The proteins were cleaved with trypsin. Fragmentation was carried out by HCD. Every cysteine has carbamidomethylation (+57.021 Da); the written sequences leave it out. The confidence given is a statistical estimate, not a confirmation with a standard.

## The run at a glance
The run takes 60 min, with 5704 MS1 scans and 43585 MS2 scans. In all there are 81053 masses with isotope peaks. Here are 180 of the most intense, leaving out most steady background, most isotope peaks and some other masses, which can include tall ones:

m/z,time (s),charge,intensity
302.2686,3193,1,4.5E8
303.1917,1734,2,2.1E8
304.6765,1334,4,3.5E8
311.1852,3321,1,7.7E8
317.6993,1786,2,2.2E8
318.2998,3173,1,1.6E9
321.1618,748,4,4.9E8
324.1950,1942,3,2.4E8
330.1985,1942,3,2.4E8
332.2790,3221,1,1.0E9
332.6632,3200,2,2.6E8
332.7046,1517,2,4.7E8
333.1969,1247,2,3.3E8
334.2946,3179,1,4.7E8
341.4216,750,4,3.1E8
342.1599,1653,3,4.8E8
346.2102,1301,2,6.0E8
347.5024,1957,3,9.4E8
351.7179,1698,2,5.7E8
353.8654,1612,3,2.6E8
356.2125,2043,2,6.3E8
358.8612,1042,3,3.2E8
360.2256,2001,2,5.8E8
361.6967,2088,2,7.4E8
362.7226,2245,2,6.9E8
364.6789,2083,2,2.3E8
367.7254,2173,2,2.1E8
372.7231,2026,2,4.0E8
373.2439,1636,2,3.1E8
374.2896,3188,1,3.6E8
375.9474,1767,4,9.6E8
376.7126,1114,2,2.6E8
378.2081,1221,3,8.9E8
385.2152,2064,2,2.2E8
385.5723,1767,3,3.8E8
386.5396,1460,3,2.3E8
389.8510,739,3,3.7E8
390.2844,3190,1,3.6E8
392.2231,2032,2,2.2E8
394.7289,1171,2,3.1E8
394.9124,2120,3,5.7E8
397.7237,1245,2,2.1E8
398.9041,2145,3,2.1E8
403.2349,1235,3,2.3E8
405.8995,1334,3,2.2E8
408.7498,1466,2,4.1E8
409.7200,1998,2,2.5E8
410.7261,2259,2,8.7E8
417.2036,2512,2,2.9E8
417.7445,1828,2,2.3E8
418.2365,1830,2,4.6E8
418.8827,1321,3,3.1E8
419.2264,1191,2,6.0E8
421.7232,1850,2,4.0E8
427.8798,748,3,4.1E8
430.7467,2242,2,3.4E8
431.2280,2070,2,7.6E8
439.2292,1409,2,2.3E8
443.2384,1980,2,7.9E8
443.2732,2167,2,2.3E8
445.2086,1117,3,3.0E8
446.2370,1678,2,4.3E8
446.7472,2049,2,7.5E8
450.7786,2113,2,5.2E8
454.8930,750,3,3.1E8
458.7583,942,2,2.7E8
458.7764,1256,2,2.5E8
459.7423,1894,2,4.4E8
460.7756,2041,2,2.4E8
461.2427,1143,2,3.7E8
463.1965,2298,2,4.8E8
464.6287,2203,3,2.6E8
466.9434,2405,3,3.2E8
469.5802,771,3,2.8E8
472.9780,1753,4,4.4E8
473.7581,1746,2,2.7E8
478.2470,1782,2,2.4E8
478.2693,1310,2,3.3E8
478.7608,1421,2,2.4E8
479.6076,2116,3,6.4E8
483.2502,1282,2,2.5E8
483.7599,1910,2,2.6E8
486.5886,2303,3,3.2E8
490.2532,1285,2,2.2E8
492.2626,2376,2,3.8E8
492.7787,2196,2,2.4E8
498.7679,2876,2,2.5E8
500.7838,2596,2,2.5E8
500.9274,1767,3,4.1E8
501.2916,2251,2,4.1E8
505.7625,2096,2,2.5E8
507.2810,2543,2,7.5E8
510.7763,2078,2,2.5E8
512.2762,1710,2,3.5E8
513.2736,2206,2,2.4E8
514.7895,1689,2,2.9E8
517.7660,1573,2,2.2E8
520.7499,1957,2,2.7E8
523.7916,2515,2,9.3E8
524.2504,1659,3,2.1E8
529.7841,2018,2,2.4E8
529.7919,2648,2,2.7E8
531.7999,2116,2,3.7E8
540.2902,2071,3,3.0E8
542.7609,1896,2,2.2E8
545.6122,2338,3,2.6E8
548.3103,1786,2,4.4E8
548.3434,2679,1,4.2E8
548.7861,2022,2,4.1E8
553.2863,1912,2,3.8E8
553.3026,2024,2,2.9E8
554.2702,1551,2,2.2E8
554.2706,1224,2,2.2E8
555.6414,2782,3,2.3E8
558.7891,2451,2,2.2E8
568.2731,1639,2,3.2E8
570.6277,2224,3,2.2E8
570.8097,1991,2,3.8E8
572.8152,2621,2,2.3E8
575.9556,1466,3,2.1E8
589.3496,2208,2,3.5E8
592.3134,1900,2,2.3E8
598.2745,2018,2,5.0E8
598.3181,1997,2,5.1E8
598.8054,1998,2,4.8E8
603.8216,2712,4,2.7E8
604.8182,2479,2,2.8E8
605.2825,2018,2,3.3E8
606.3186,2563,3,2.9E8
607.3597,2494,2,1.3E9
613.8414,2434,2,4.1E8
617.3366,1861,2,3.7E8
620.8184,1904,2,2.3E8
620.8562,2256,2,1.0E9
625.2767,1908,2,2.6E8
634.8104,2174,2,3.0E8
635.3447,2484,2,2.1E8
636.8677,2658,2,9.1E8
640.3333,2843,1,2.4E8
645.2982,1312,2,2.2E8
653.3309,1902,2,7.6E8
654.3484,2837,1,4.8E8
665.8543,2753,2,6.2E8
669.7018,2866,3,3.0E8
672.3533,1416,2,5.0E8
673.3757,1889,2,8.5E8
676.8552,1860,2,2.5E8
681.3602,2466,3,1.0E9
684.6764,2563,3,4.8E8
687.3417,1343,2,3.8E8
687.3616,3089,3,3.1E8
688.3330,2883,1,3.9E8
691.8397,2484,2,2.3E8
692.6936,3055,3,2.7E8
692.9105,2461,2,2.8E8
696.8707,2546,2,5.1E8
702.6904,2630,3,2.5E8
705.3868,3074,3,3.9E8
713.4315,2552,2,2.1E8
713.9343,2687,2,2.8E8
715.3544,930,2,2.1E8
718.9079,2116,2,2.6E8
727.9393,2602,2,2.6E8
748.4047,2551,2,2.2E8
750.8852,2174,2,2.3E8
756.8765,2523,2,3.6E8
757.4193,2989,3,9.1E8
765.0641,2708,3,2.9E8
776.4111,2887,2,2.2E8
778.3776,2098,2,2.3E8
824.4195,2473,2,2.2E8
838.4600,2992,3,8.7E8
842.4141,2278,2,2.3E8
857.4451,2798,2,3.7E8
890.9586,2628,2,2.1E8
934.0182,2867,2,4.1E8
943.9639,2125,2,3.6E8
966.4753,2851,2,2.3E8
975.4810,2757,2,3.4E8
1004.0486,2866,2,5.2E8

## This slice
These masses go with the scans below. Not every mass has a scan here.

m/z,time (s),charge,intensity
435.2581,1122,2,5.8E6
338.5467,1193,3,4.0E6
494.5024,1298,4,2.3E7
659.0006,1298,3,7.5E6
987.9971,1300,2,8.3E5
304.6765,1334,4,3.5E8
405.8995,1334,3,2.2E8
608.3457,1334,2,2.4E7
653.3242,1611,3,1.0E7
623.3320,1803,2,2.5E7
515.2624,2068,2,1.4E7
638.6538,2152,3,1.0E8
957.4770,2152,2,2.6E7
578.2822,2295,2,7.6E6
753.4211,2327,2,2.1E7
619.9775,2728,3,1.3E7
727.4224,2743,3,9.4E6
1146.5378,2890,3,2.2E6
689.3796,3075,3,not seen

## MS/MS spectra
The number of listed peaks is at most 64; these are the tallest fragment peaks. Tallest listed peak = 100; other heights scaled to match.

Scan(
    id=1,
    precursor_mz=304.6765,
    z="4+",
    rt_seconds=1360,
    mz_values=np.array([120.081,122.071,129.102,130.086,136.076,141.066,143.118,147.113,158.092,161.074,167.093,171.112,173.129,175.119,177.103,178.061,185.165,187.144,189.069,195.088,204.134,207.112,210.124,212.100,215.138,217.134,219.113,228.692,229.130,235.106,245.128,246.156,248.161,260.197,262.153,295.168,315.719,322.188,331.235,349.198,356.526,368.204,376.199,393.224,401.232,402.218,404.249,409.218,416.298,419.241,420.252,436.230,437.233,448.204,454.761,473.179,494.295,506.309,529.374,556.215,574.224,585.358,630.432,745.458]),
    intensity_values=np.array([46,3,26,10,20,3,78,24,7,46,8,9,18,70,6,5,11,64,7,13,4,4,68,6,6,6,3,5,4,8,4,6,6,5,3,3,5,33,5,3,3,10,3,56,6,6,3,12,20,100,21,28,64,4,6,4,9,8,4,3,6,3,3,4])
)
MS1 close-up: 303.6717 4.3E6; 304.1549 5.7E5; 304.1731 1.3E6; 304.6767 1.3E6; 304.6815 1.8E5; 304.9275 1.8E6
ID: LGHYDTLIKR
Conf.: secure, 99%
Identified fragments: 136.076 (imm Y) | 143.118 (a2) | 158.092 (y1-NH3) | 171.112 (b2) | 175.119 (y1) | 315.719 (y5++) | 349.198 (y8+++) | 368.204 (y9+++) | 416.298 (y3) | 454.761 (y7++) | 473.179 (internal-GHYD) | 630.432 (y5) | 745.458 (y6)

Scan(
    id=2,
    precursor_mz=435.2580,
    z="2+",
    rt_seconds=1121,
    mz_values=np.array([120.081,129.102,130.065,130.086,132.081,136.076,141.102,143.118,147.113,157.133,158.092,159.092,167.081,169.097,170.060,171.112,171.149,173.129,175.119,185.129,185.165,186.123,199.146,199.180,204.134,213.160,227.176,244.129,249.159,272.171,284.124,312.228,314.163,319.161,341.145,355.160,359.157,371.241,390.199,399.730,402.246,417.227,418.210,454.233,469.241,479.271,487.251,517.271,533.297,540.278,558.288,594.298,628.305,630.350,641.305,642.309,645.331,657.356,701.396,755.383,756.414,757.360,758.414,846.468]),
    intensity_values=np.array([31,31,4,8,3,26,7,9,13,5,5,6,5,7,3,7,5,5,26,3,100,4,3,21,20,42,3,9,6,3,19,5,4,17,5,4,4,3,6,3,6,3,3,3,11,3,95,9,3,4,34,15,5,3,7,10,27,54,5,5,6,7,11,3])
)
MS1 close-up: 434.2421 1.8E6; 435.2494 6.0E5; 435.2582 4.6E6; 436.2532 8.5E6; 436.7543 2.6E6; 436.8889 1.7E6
ID: IVVAPADGK
Conf.: uncertain, 50%
Also possible: LVVAPADGK (uncertain, 50%)
Identified fragments, assuming the first: 129.102 (y1-H2O) | 130.086 (y1-NH3) | 141.102 (internal-AP-CO) | 143.118 (internal-VA-CO) | 147.113 (y1) | 169.097 (internal-AP) | 171.112 (internal-VA) | 171.149 (internal-VV-CO) | 185.165 (a2) | 186.123 (y2-H2O) | 199.146 (internal-VV) | 204.134 (y2) | 213.160 (b2) | 244.129 (y5++) | 284.124 (internal-PAD) | 312.228 (b3) | 319.161 (y3) | 341.145 (internal-PADG) | 355.160 (internal-APAD) | 390.199 (y4) | 469.241 (y5-H2O) | 487.251 (y5) | 540.278 (y6-H2O) | 558.288 (y6) | 657.356 (y7)

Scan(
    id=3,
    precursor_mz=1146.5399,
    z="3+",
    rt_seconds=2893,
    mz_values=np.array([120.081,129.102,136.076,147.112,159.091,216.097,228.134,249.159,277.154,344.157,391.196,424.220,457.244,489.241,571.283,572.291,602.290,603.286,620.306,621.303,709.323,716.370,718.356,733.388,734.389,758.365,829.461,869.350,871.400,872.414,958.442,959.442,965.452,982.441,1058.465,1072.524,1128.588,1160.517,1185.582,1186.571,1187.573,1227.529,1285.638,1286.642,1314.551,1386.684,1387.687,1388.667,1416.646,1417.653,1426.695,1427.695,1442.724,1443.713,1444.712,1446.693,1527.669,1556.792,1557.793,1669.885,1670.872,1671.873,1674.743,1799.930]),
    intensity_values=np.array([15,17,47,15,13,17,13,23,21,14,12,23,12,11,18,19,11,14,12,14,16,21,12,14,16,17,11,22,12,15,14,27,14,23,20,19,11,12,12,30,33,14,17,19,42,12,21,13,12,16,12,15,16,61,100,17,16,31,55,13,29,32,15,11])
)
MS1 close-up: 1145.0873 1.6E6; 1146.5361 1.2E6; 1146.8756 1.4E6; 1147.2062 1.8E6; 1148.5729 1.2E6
ID: STNANKYWTLNEQVLFNVSNMLCGYNEAR as its M+1 isotope
Conf.: probable, 90%
Identified fragments: 120.081 (imm F) | 136.076 (imm Y) | 159.091 (imm W) | 489.241 (y4) | 709.323 (y6) | 869.350 (y7) | 965.452 (b8) | 982.441 (y8) | 1227.529 (y10) | 1314.551 (y11) | 1527.669 (y13) | 1674.743 (y14)

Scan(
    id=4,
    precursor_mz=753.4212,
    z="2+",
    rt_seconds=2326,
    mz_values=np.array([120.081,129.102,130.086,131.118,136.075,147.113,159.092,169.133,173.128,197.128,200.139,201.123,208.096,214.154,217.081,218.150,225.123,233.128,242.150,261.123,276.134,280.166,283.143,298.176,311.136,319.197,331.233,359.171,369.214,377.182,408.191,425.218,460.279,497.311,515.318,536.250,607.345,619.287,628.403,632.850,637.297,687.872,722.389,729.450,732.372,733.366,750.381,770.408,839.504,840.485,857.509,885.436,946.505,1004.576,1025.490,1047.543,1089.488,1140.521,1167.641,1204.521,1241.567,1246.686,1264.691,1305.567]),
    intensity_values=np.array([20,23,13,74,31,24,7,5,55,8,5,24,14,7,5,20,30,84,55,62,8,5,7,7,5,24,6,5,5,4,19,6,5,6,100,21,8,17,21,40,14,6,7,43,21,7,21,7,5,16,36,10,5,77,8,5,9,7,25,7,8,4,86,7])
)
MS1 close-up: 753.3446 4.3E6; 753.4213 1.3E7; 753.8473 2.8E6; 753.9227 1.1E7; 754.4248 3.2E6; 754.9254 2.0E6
ID: LQPYFQTLPVTAK
Conf.: secure, 99%
Identified fragments: 120.081 (imm F) | 129.102 (y1-H2O) | 130.086 (y1-NH3) | 136.075 (imm Y) | 147.113 (y1) | 169.133 (internal-PV-CO) | 197.128 (internal-PV) | 200.139 (y2-H2O) | 201.123 (y2-NH3) | 214.154 (a2) | 218.150 (y2) | 225.123 (b2-NH3) | 233.128 (internal-PY-CO) | 242.150 (b2) | 261.123 (internal-PY) | 276.134 (internal-FQ) | 280.166 (internal-PVT-H2O) | 283.143 (internal-YF-CO) | 298.176 (internal-PVT) | 311.136 (internal-YF) | 319.197 (y3) | 359.171 (internal-FQT-H2O) | 369.214 (internal-PVTA) | 377.182 (internal-FQT) | 408.191 (internal-PYF) | 497.311 (y5-H2O) | 515.318 (y5) | 536.250 (internal-QPYF) | 628.403 (y6) | 632.850 (y11++) | 637.297 (internal-PYFQT) | 687.872 (y12-H2O++) | 729.450 (y7) | 750.381 (internal-PYFQTL) | 839.504 (y8-H2O) | 840.485 (y8-NH3) | 857.509 (y8) | 1004.576 (y9) | 1167.641 (y10) | 1246.686 (y11-H2O) | 1264.691 (y11)

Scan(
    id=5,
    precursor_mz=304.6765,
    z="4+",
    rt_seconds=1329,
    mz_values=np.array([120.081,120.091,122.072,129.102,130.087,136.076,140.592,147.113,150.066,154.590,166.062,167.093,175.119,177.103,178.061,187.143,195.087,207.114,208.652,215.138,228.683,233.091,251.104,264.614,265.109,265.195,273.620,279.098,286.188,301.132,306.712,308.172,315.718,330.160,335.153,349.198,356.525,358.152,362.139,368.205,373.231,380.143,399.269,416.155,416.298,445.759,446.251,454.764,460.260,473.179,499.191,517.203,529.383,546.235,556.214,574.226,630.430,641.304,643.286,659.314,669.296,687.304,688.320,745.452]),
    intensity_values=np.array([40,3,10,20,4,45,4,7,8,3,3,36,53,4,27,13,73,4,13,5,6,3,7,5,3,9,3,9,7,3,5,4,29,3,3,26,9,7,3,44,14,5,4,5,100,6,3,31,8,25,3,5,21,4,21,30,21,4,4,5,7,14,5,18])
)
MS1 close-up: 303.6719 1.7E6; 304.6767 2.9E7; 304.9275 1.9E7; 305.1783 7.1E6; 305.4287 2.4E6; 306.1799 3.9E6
Same precursor as scan 1. Shared peaks include scan 1's y1, y3, y5, y5++, y6, y7++, y8+++ and y9+++.
ID: LGHYDTLIKR
Conf.: secure, 99%
Identified fragments: 136.076 (imm Y) | 154.590 (b3++) | 167.093 (internal-GH-CO) | 175.119 (y1) | 187.143 (internal-TL-CO) | 195.087 (internal-GH) | 208.652 (y3++) | 215.138 (internal-TL) | 251.104 (internal-YD-CO) | 265.195 (y4++) | 279.098 (internal-YD) | 286.188 (y2-NH3) | 301.132 (internal-HY) | 306.712 (y5-H2O++) | 308.172 (b3) | 315.718 (y5++) | 335.153 (b6-H2O++) | 349.198 (y8+++) | 358.152 (internal-GHY) | 368.205 (y9+++) | 373.231 (y6++) | 380.143 (internal-YDT) | 399.269 (y3-NH3) | 416.155 (internal-HYD) | 416.298 (y3) | 445.759 (y7-H2O++) | 446.251 (y7-NH3++) | 454.764 (y7++) | 473.179 (internal-GHYD) | 517.203 (internal-HYDT) | 529.383 (y4) | 630.430 (y5) | 659.314 (a6) | 669.296 (b6-H2O) | 687.304 (b6) | 745.452 (y6)

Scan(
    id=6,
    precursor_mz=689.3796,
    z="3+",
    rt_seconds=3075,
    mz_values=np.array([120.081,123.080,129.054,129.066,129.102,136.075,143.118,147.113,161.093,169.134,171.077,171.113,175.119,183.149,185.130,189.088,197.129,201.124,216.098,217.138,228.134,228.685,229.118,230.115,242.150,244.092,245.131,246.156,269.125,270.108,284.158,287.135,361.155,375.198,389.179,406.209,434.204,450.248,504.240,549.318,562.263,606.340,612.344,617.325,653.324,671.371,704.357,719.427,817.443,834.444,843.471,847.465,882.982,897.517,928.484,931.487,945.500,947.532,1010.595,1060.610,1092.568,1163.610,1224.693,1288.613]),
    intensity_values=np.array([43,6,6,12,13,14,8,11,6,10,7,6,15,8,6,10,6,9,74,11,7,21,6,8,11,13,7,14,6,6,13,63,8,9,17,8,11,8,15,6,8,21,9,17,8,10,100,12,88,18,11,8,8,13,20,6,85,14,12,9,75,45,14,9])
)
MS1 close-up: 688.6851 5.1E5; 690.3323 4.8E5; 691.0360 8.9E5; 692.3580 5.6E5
ID: STIADYLNKLIDIGVAGFR
Conf.: secure, 99%
Identified fragments: 120.081 (imm F) | 136.075 (imm Y) | 161.093 (a2) | 171.077 (b2-H2O) | 175.119 (y1) | 189.088 (b2) | 284.158 (b3-H2O) | 450.248 (y4) | 549.318 (y5) | 606.340 (y6) | 719.427 (y7) | 834.444 (y8) | 847.465 (y15++) | 882.982 (y16++) | 947.532 (y9) | 1060.610 (y10)

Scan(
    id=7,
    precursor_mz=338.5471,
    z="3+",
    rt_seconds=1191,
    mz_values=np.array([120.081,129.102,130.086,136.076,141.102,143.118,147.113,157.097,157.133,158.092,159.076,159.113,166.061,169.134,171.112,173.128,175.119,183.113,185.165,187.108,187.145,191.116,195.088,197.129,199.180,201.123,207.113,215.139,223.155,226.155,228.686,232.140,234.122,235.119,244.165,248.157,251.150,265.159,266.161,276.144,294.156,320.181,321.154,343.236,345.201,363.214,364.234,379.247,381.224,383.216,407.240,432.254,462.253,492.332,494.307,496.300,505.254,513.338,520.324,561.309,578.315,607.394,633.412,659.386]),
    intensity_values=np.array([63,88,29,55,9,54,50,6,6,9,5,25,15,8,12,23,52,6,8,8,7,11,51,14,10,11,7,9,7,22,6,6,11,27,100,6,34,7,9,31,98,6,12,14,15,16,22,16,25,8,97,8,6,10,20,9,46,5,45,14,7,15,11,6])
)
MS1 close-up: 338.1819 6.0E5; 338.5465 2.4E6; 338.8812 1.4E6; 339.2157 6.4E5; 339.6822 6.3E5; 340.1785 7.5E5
ID: HGVLLIHPK
Conf.: secure, 99%
Identified fragments: 129.102 (y1-H2O) | 130.086 (y1-NH3) | 147.113 (y1) | 157.097 (internal-GV) | 191.116 (y3++) | 195.088 (b2) | 223.155 (internal-IH-CO) | 226.155 (y2-H2O) | 235.119 (internal-HP) | 244.165 (y2) | 251.150 (internal-IH) | 266.161 (a3) | 276.144 (b3-H2O) | 294.156 (b3) | 363.214 (y3-H2O) | 364.234 (internal-LIH) | 379.247 (a4) | 381.224 (y3) | 407.240 (b4) | 492.332 (a5) | 494.307 (y4) | 520.324 (b5) | 607.394 (y5) | 633.412 (b6)

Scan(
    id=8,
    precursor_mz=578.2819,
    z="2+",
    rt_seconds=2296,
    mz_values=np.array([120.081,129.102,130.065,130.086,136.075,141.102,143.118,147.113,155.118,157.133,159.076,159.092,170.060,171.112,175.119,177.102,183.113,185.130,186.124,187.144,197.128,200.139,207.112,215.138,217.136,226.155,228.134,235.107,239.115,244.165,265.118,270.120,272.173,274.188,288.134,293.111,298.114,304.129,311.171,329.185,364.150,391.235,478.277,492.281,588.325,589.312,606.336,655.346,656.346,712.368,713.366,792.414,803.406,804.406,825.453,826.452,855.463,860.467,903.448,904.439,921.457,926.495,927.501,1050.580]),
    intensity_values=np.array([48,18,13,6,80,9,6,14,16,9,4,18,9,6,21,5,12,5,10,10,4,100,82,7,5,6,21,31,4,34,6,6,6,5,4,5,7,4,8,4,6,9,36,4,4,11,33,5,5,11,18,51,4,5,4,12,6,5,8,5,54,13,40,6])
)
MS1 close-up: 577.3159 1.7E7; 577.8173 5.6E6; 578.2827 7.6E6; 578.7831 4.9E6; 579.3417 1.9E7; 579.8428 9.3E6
ID: AYEWQGFVR
Conf.: secure, 99%
Identified fragments: 120.081 (imm F) | 136.075 (imm Y) | 159.092 (imm W) | 175.119 (y1) | 207.112 (a2) | 235.107 (b2) | 265.118 (internal-YE-CO) | 274.188 (y2) | 293.111 (internal-YE) | 364.150 (b3) | 478.277 (y4) | 589.312 (y5-NH3) | 606.336 (y5) | 792.414 (y6) | 903.448 (y7-H2O) | 921.457 (y7)

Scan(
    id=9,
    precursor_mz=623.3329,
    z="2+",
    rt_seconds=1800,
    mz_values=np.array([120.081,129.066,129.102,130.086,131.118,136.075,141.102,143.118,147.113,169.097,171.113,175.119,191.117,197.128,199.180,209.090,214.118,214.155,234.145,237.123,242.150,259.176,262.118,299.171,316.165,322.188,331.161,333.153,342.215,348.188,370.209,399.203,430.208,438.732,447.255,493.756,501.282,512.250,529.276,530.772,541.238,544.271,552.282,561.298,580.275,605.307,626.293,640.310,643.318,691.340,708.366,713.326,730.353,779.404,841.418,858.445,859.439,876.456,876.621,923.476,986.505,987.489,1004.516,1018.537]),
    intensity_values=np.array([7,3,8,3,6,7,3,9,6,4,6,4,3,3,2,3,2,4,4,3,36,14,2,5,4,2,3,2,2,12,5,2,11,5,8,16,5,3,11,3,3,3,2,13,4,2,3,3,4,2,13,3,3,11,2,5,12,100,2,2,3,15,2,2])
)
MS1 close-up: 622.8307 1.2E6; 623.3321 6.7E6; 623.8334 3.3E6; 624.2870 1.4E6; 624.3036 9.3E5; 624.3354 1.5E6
ID: AGIQPAFNVSNK
Conf.: secure, 99%
Identified fragments: 120.081 (imm F) | 129.066 (b2) | 129.102 (y1-H2O) | 130.086 (y1-NH3) | 141.102 (internal-PA-CO) | 143.118 (internal-GI-CO) | 147.113 (y1) | 169.097 (internal-PA) | 171.113 (internal-GI) | 214.118 (internal-NV) | 214.155 (a3) | 242.150 (b3) | 262.118 (internal-FN) | 299.171 (internal-GIQ) | 316.165 (internal-PAF) | 331.161 (y3-NH3) | 333.153 (internal-AFN) | 342.215 (a4) | 348.188 (y3) | 370.209 (b4) | 430.208 (internal-PAFN) | 438.732 (y8++) | 447.255 (y4) | 493.756 (y9-H2O++) | 529.276 (internal-PAFNV) | 544.271 (y5-NH3) | 561.298 (y5) | 691.340 (y6-NH3) | 708.366 (y6) | 779.404 (y7) | 858.445 (y8-H2O) | 876.456 (y8) | 986.505 (y9-H2O) | 987.489 (y9-NH3) | 1004.516 (y9)

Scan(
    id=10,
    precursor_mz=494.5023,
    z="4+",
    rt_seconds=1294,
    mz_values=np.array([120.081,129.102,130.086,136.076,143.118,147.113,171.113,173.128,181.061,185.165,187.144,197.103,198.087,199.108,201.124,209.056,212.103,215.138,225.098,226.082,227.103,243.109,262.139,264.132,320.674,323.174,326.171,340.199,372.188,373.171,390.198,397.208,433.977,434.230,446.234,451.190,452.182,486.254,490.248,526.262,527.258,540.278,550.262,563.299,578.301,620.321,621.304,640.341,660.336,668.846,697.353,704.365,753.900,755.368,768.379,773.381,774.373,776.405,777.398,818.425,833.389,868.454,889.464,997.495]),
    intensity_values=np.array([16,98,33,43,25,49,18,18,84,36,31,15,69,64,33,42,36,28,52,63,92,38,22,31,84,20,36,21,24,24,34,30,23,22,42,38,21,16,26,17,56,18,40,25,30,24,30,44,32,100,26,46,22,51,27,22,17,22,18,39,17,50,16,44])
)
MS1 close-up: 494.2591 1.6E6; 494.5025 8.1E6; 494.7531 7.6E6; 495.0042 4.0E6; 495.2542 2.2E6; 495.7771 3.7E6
ID: QNPEVAPNKEIDLHQDK
Conf.: secure, 99%
Identified fragments: 129.102 (y1-H2O) | 130.086 (y1-NH3) | 143.118 (internal-VA-CO) | 147.113 (y1) | 171.113 (internal-VA) | 199.108 (internal-PE-CO) | 212.103 (internal-NP) | 225.098 (b2-H2O) | 226.082 (b2-NH3) | 227.103 (internal-PE) | 243.109 (b2) | 262.139 (y2) | 264.132 (y4++) | 320.674 (y5++) | 326.171 (internal-PEV) | 340.199 (internal-PNK) | 372.188 (y3-H2O) | 373.171 (y3-NH3) | 390.198 (y3) | 397.208 (internal-PEVA) | 433.977 (y15++++) | 434.230 (y15++++ isotope) | 446.234 (y11+++) | 451.190 (b4-H2O) | 452.182 (b4-NH3) | 486.254 (internal-KEID) | 490.248 (p-NH3++++) | 527.258 (y4) | 550.262 (b5-H2O) | 563.299 (y9++) | 578.301 (y15+++) | 620.321 (y10++) | 621.304 (b6-H2O) | 640.341 (y5) | 660.336 (y11-NH3++) | 668.846 (y11++) | 697.353 (internal-PNKEID) | 704.365 (y12++) | 753.900 (y13++) | 755.368 (y6) | 818.425 (y14++) | 868.454 (y7) | 997.495 (y8)

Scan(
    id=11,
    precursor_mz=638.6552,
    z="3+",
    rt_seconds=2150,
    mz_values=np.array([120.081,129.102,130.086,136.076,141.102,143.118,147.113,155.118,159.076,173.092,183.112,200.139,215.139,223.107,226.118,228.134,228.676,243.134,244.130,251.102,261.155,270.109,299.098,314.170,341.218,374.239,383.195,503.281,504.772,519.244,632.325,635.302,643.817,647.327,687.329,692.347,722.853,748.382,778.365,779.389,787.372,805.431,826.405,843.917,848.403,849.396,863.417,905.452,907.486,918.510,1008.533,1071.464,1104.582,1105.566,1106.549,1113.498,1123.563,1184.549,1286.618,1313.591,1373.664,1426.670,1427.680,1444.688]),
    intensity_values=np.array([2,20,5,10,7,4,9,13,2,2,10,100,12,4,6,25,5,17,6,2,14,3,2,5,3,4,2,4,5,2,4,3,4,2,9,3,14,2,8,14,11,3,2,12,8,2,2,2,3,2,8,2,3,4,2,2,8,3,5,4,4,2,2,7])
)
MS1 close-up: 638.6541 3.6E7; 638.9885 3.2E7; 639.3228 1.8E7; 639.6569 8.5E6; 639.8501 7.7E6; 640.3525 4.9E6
ID: NILEASYDTKFEEINK
Conf.: secure, 99%
Identified fragments: 120.081 (imm F) | 129.102 (y1-H2O) | 130.086 (y1-NH3) | 136.076 (imm Y) | 147.113 (y1) | 159.076 (internal-AS) | 200.139 (a2) | 215.139 (internal-LE-CO) | 223.107 (internal-SY-CO) | 228.134 (b2) | 243.134 (internal-LE) | 244.130 (y2-NH3) | 251.102 (internal-SY) | 261.155 (y2) | 314.170 (internal-LEA) | 341.218 (b3) | 374.239 (y3) | 503.281 (y4) | 504.772 (y8++) | 519.244 (internal-FEEI) | 632.325 (y5) | 635.302 (y10-NH3++) | 643.817 (y10++) | 687.329 (y11++) | 722.853 (y12++) | 778.365 (y13-H2O++) | 779.389 (y6) | 787.372 (y13++) | 843.917 (y14++) | 907.486 (y7) | 1008.533 (y8) | 1123.563 (y9) | 1286.618 (y10) | 1373.664 (y11) | 1426.670 (y12-H2O) | 1427.680 (y12-NH3) | 1444.688 (y12)

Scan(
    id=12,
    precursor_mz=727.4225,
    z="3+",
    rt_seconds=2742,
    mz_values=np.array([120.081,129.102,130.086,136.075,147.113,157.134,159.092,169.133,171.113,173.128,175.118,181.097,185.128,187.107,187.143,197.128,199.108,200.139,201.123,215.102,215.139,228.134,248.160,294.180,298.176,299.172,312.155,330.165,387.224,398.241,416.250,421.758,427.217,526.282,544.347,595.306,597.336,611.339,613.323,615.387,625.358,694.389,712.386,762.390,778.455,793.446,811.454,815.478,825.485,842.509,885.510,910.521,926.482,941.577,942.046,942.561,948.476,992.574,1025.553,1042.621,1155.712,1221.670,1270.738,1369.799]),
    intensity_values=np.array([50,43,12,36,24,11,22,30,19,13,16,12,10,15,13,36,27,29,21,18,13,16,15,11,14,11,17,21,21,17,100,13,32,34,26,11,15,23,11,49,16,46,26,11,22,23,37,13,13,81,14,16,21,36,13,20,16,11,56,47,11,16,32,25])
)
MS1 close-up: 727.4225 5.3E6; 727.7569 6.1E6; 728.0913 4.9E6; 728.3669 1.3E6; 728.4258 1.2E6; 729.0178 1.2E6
ID: VPTLDVSVVDLTVN[Ammonia-loss]LKKAASK
Conf.: outside chance, 30%
Identified fragments: 129.102 (y1-H2O) | 130.086 (y1-NH3) | 147.113 (y1) | 169.133 (a2) | 171.113 (internal-PT-CO) | 173.128 (internal-TV-CO) | 181.097 (internal-PT-H2O) | 187.107 (internal-VS) | 187.143 (internal-TL-CO) | 197.128 (b2) | 199.108 (internal-PT) | 200.139 (internal-KA) | 201.123 (internal-TV) | 215.102 (internal-DV) | 215.139 (internal-TL) | 298.176 (b3) | 312.155 (internal-TLD-H2O) | 330.165 (internal-TLD) | 421.758 (y8++) | 427.217 (internal-PTLD) | 526.282 (b5) | 613.323 (internal-PTLDVS) | 615.387 (y6-NH3) | 625.358 (b6) | 712.386 (b7) | 778.455 (y15++) | 793.446 (b8-H2O) | 811.454 (b8) | 825.485 (y8-NH3) | 842.509 (y8) | 885.510 (y17++) | 910.521 (b9) | 941.577 (y9) | 942.046 (y18++) | 992.574 (y19++) | 1025.553 (b10) | 1042.621 (y10) | 1155.712 (y11) | 1221.670 (b12-H2O) | 1270.738 (y12) | 1369.799 (y13)

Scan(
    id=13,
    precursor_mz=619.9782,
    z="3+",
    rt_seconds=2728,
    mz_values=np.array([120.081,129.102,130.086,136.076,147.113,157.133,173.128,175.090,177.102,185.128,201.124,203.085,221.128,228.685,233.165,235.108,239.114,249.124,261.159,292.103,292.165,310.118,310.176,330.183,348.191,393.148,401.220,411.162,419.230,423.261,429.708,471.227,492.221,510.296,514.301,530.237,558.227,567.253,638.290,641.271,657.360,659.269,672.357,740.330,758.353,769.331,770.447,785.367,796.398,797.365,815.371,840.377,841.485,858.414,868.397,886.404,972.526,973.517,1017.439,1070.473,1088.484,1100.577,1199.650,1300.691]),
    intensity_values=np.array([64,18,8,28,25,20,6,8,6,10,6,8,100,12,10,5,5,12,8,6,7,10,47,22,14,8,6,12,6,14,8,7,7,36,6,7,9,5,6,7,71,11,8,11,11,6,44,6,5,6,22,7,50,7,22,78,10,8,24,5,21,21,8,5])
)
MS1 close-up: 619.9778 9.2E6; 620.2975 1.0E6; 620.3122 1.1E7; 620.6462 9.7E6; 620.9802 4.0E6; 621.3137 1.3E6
ID: TFGDHTVGAMALFSLYK
Conf.: secure, 99%
Identified fragments: 120.081 (imm F) | 129.102 (y1-H2O) | 130.086 (y1-NH3) | 136.076 (imm Y) | 147.113 (y1) | 157.133 (internal-AL-CO) | 173.128 (internal-TV-CO) | 175.090 (internal-AM-CO) | 185.128 (internal-AL) | 201.124 (internal-TV) | 203.085 (internal-AM) | 221.128 (a2) | 233.165 (internal-LF-CO) | 235.108 (internal-FS) | 239.114 (internal-HT) | 249.124 (b2) | 261.159 (internal-LF) | 292.165 (y2-H2O) | 310.118 (internal-GDH) | 310.176 (y2) | 330.183 (internal-LFS-H2O) | 348.191 (internal-LFS) | 411.162 (internal-GDHT) | 419.230 (internal-ALFS) | 423.261 (y3) | 510.296 (y4) | 530.237 (a5) | 558.227 (b5) | 641.271 (b6-H2O) | 657.360 (y5) | 659.269 (b6) | 740.330 (b7-H2O) | 758.353 (b7) | 770.447 (y6) | 796.398 (y15-H2O++) | 797.365 (b8-H2O) | 815.371 (b8) | 841.485 (y7) | 858.414 (a9) | 868.397 (b9-H2O) | 886.404 (b9) | 972.526 (y8) | 1017.439 (b10) | 1070.473 (b11-H2O) | 1088.484 (b11) | 1100.577 (y10) | 1199.650 (y11) | 1300.691 (y12)

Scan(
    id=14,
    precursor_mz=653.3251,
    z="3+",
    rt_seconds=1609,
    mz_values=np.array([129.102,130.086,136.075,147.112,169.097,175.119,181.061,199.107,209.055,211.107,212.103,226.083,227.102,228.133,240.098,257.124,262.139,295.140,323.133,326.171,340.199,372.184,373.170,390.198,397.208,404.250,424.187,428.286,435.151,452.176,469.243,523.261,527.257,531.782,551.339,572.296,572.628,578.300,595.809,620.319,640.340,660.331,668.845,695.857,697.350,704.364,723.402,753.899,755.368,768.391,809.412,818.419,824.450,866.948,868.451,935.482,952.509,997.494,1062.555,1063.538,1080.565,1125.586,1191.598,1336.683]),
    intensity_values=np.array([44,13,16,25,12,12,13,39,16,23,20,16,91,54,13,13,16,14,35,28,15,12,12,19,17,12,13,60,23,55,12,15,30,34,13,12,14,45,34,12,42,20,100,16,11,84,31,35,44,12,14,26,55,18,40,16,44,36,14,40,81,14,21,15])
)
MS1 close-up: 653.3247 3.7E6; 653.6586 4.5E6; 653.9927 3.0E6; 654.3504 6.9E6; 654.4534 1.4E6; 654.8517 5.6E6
Against scan 10, the neutral mass is about 17.03 Da lighter. Recurring here: scan 10's y7, y8, y10++, y11++, y12++, y13++, y14++ and y15+++. Moved by the same mass: that scan's b2 to 226.083.
ID: [Gln->pyro-Glu]-QNPEVAPNKEIDLHQDK
Conf.: secure, 99%
Identified fragments: 129.102 (y1-H2O) | 130.086 (y1-NH3) | 147.112 (y1) | 169.097 (internal-AP) | 199.107 (internal-PE-CO) | 209.055 (b2-NH3) | 212.103 (internal-NP) | 226.083 (b2) | 227.102 (internal-PE) | 262.139 (y2) | 295.140 (a3) | 323.133 (b3) | 326.171 (internal-PEV) | 340.199 (internal-PNK) | 372.184 (y3-H2O) | 373.170 (y3-NH3) | 390.198 (y3) | 397.208 (internal-PEVA) | 435.151 (b4-NH3) | 452.176 (b4) | 469.243 (internal-PNKE) | 527.257 (y4) | 578.300 (y15+++) | 620.319 (y10++) | 640.340 (y5) | 660.331 (y11-NH3++) | 668.845 (y11++) | 695.857 (y12-NH3++) | 697.350 (internal-PNKEID) | 704.364 (y12++) | 753.899 (y13++) | 755.368 (y6) | 809.412 (y14-H2O++) | 818.419 (y14++) | 866.948 (y15++) | 868.451 (y7) | 997.494 (y8) | 1125.586 (y9) | 1336.683 (y11)

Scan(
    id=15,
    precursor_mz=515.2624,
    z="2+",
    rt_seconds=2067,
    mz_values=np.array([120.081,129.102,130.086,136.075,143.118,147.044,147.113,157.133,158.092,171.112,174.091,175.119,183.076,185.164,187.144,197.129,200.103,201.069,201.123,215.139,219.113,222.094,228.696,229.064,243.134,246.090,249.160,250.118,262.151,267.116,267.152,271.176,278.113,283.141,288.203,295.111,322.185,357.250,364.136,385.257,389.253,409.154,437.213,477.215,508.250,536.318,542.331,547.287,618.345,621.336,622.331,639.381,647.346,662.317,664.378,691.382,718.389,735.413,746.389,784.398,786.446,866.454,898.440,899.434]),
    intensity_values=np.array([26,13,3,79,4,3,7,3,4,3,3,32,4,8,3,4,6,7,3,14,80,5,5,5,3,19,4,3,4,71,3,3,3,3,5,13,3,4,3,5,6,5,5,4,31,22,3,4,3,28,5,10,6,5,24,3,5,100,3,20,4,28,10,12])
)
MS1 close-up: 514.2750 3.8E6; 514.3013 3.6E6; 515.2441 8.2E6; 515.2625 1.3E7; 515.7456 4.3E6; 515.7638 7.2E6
ID: YMAQFTIR
Conf.: secure, 99%
Identified fragments: 120.081 (imm F) | 136.075 (imm Y) | 158.092 (y1-NH3) | 175.119 (y1) | 187.144 (internal-TI-CO) | 197.129 (internal-TI-H2O) | 200.103 (internal-AQ) | 215.139 (internal-TI) | 267.116 (a2) | 271.176 (y2-NH3) | 288.203 (y2) | 295.111 (b2) | 389.253 (y3) | 536.318 (y4) | 647.346 (y5-NH3) | 664.378 (y5) | 718.389 (y6-NH3) | 735.413 (y6) | 866.454 (y7)

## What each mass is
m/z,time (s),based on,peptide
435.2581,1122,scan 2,IVVAPADGK (I or L uncertain)
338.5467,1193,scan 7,HGVLLIHPK
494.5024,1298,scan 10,QNPEVAPNKEIDLHQDK
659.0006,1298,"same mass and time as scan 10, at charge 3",QNPEVAPNKEIDLHQDK
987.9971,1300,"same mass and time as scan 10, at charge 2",QNPEVAPNKEIDLHQDK
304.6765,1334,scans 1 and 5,LGHYDTLIKR
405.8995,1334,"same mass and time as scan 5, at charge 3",LGHYDTLIKR
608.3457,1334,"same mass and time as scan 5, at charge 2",LGHYDTLIKR
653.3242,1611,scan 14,[Gln->pyro-Glu]-QNPEVAPNKEIDLHQDK
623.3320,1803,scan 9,AGIQPAFNVSNK
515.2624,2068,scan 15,YMAQFTIR
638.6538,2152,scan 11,NILEASYDTKFEEINK
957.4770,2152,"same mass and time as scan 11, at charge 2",NILEASYDTKFEEINK
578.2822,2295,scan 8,AYEWQGFVR
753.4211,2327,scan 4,LQPYFQTLPVTAK
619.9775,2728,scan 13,TFGDHTVGAMALFSLYK
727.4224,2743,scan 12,VPTLDVSVVDLTVN[Ammonia-loss]LKKAASK (only a guess)
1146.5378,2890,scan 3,STNANKYWTLNEQVLFNVSNMLCGYNEAR as its M+1 isotope
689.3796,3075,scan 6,STIADYLNKLIDIGVAGFR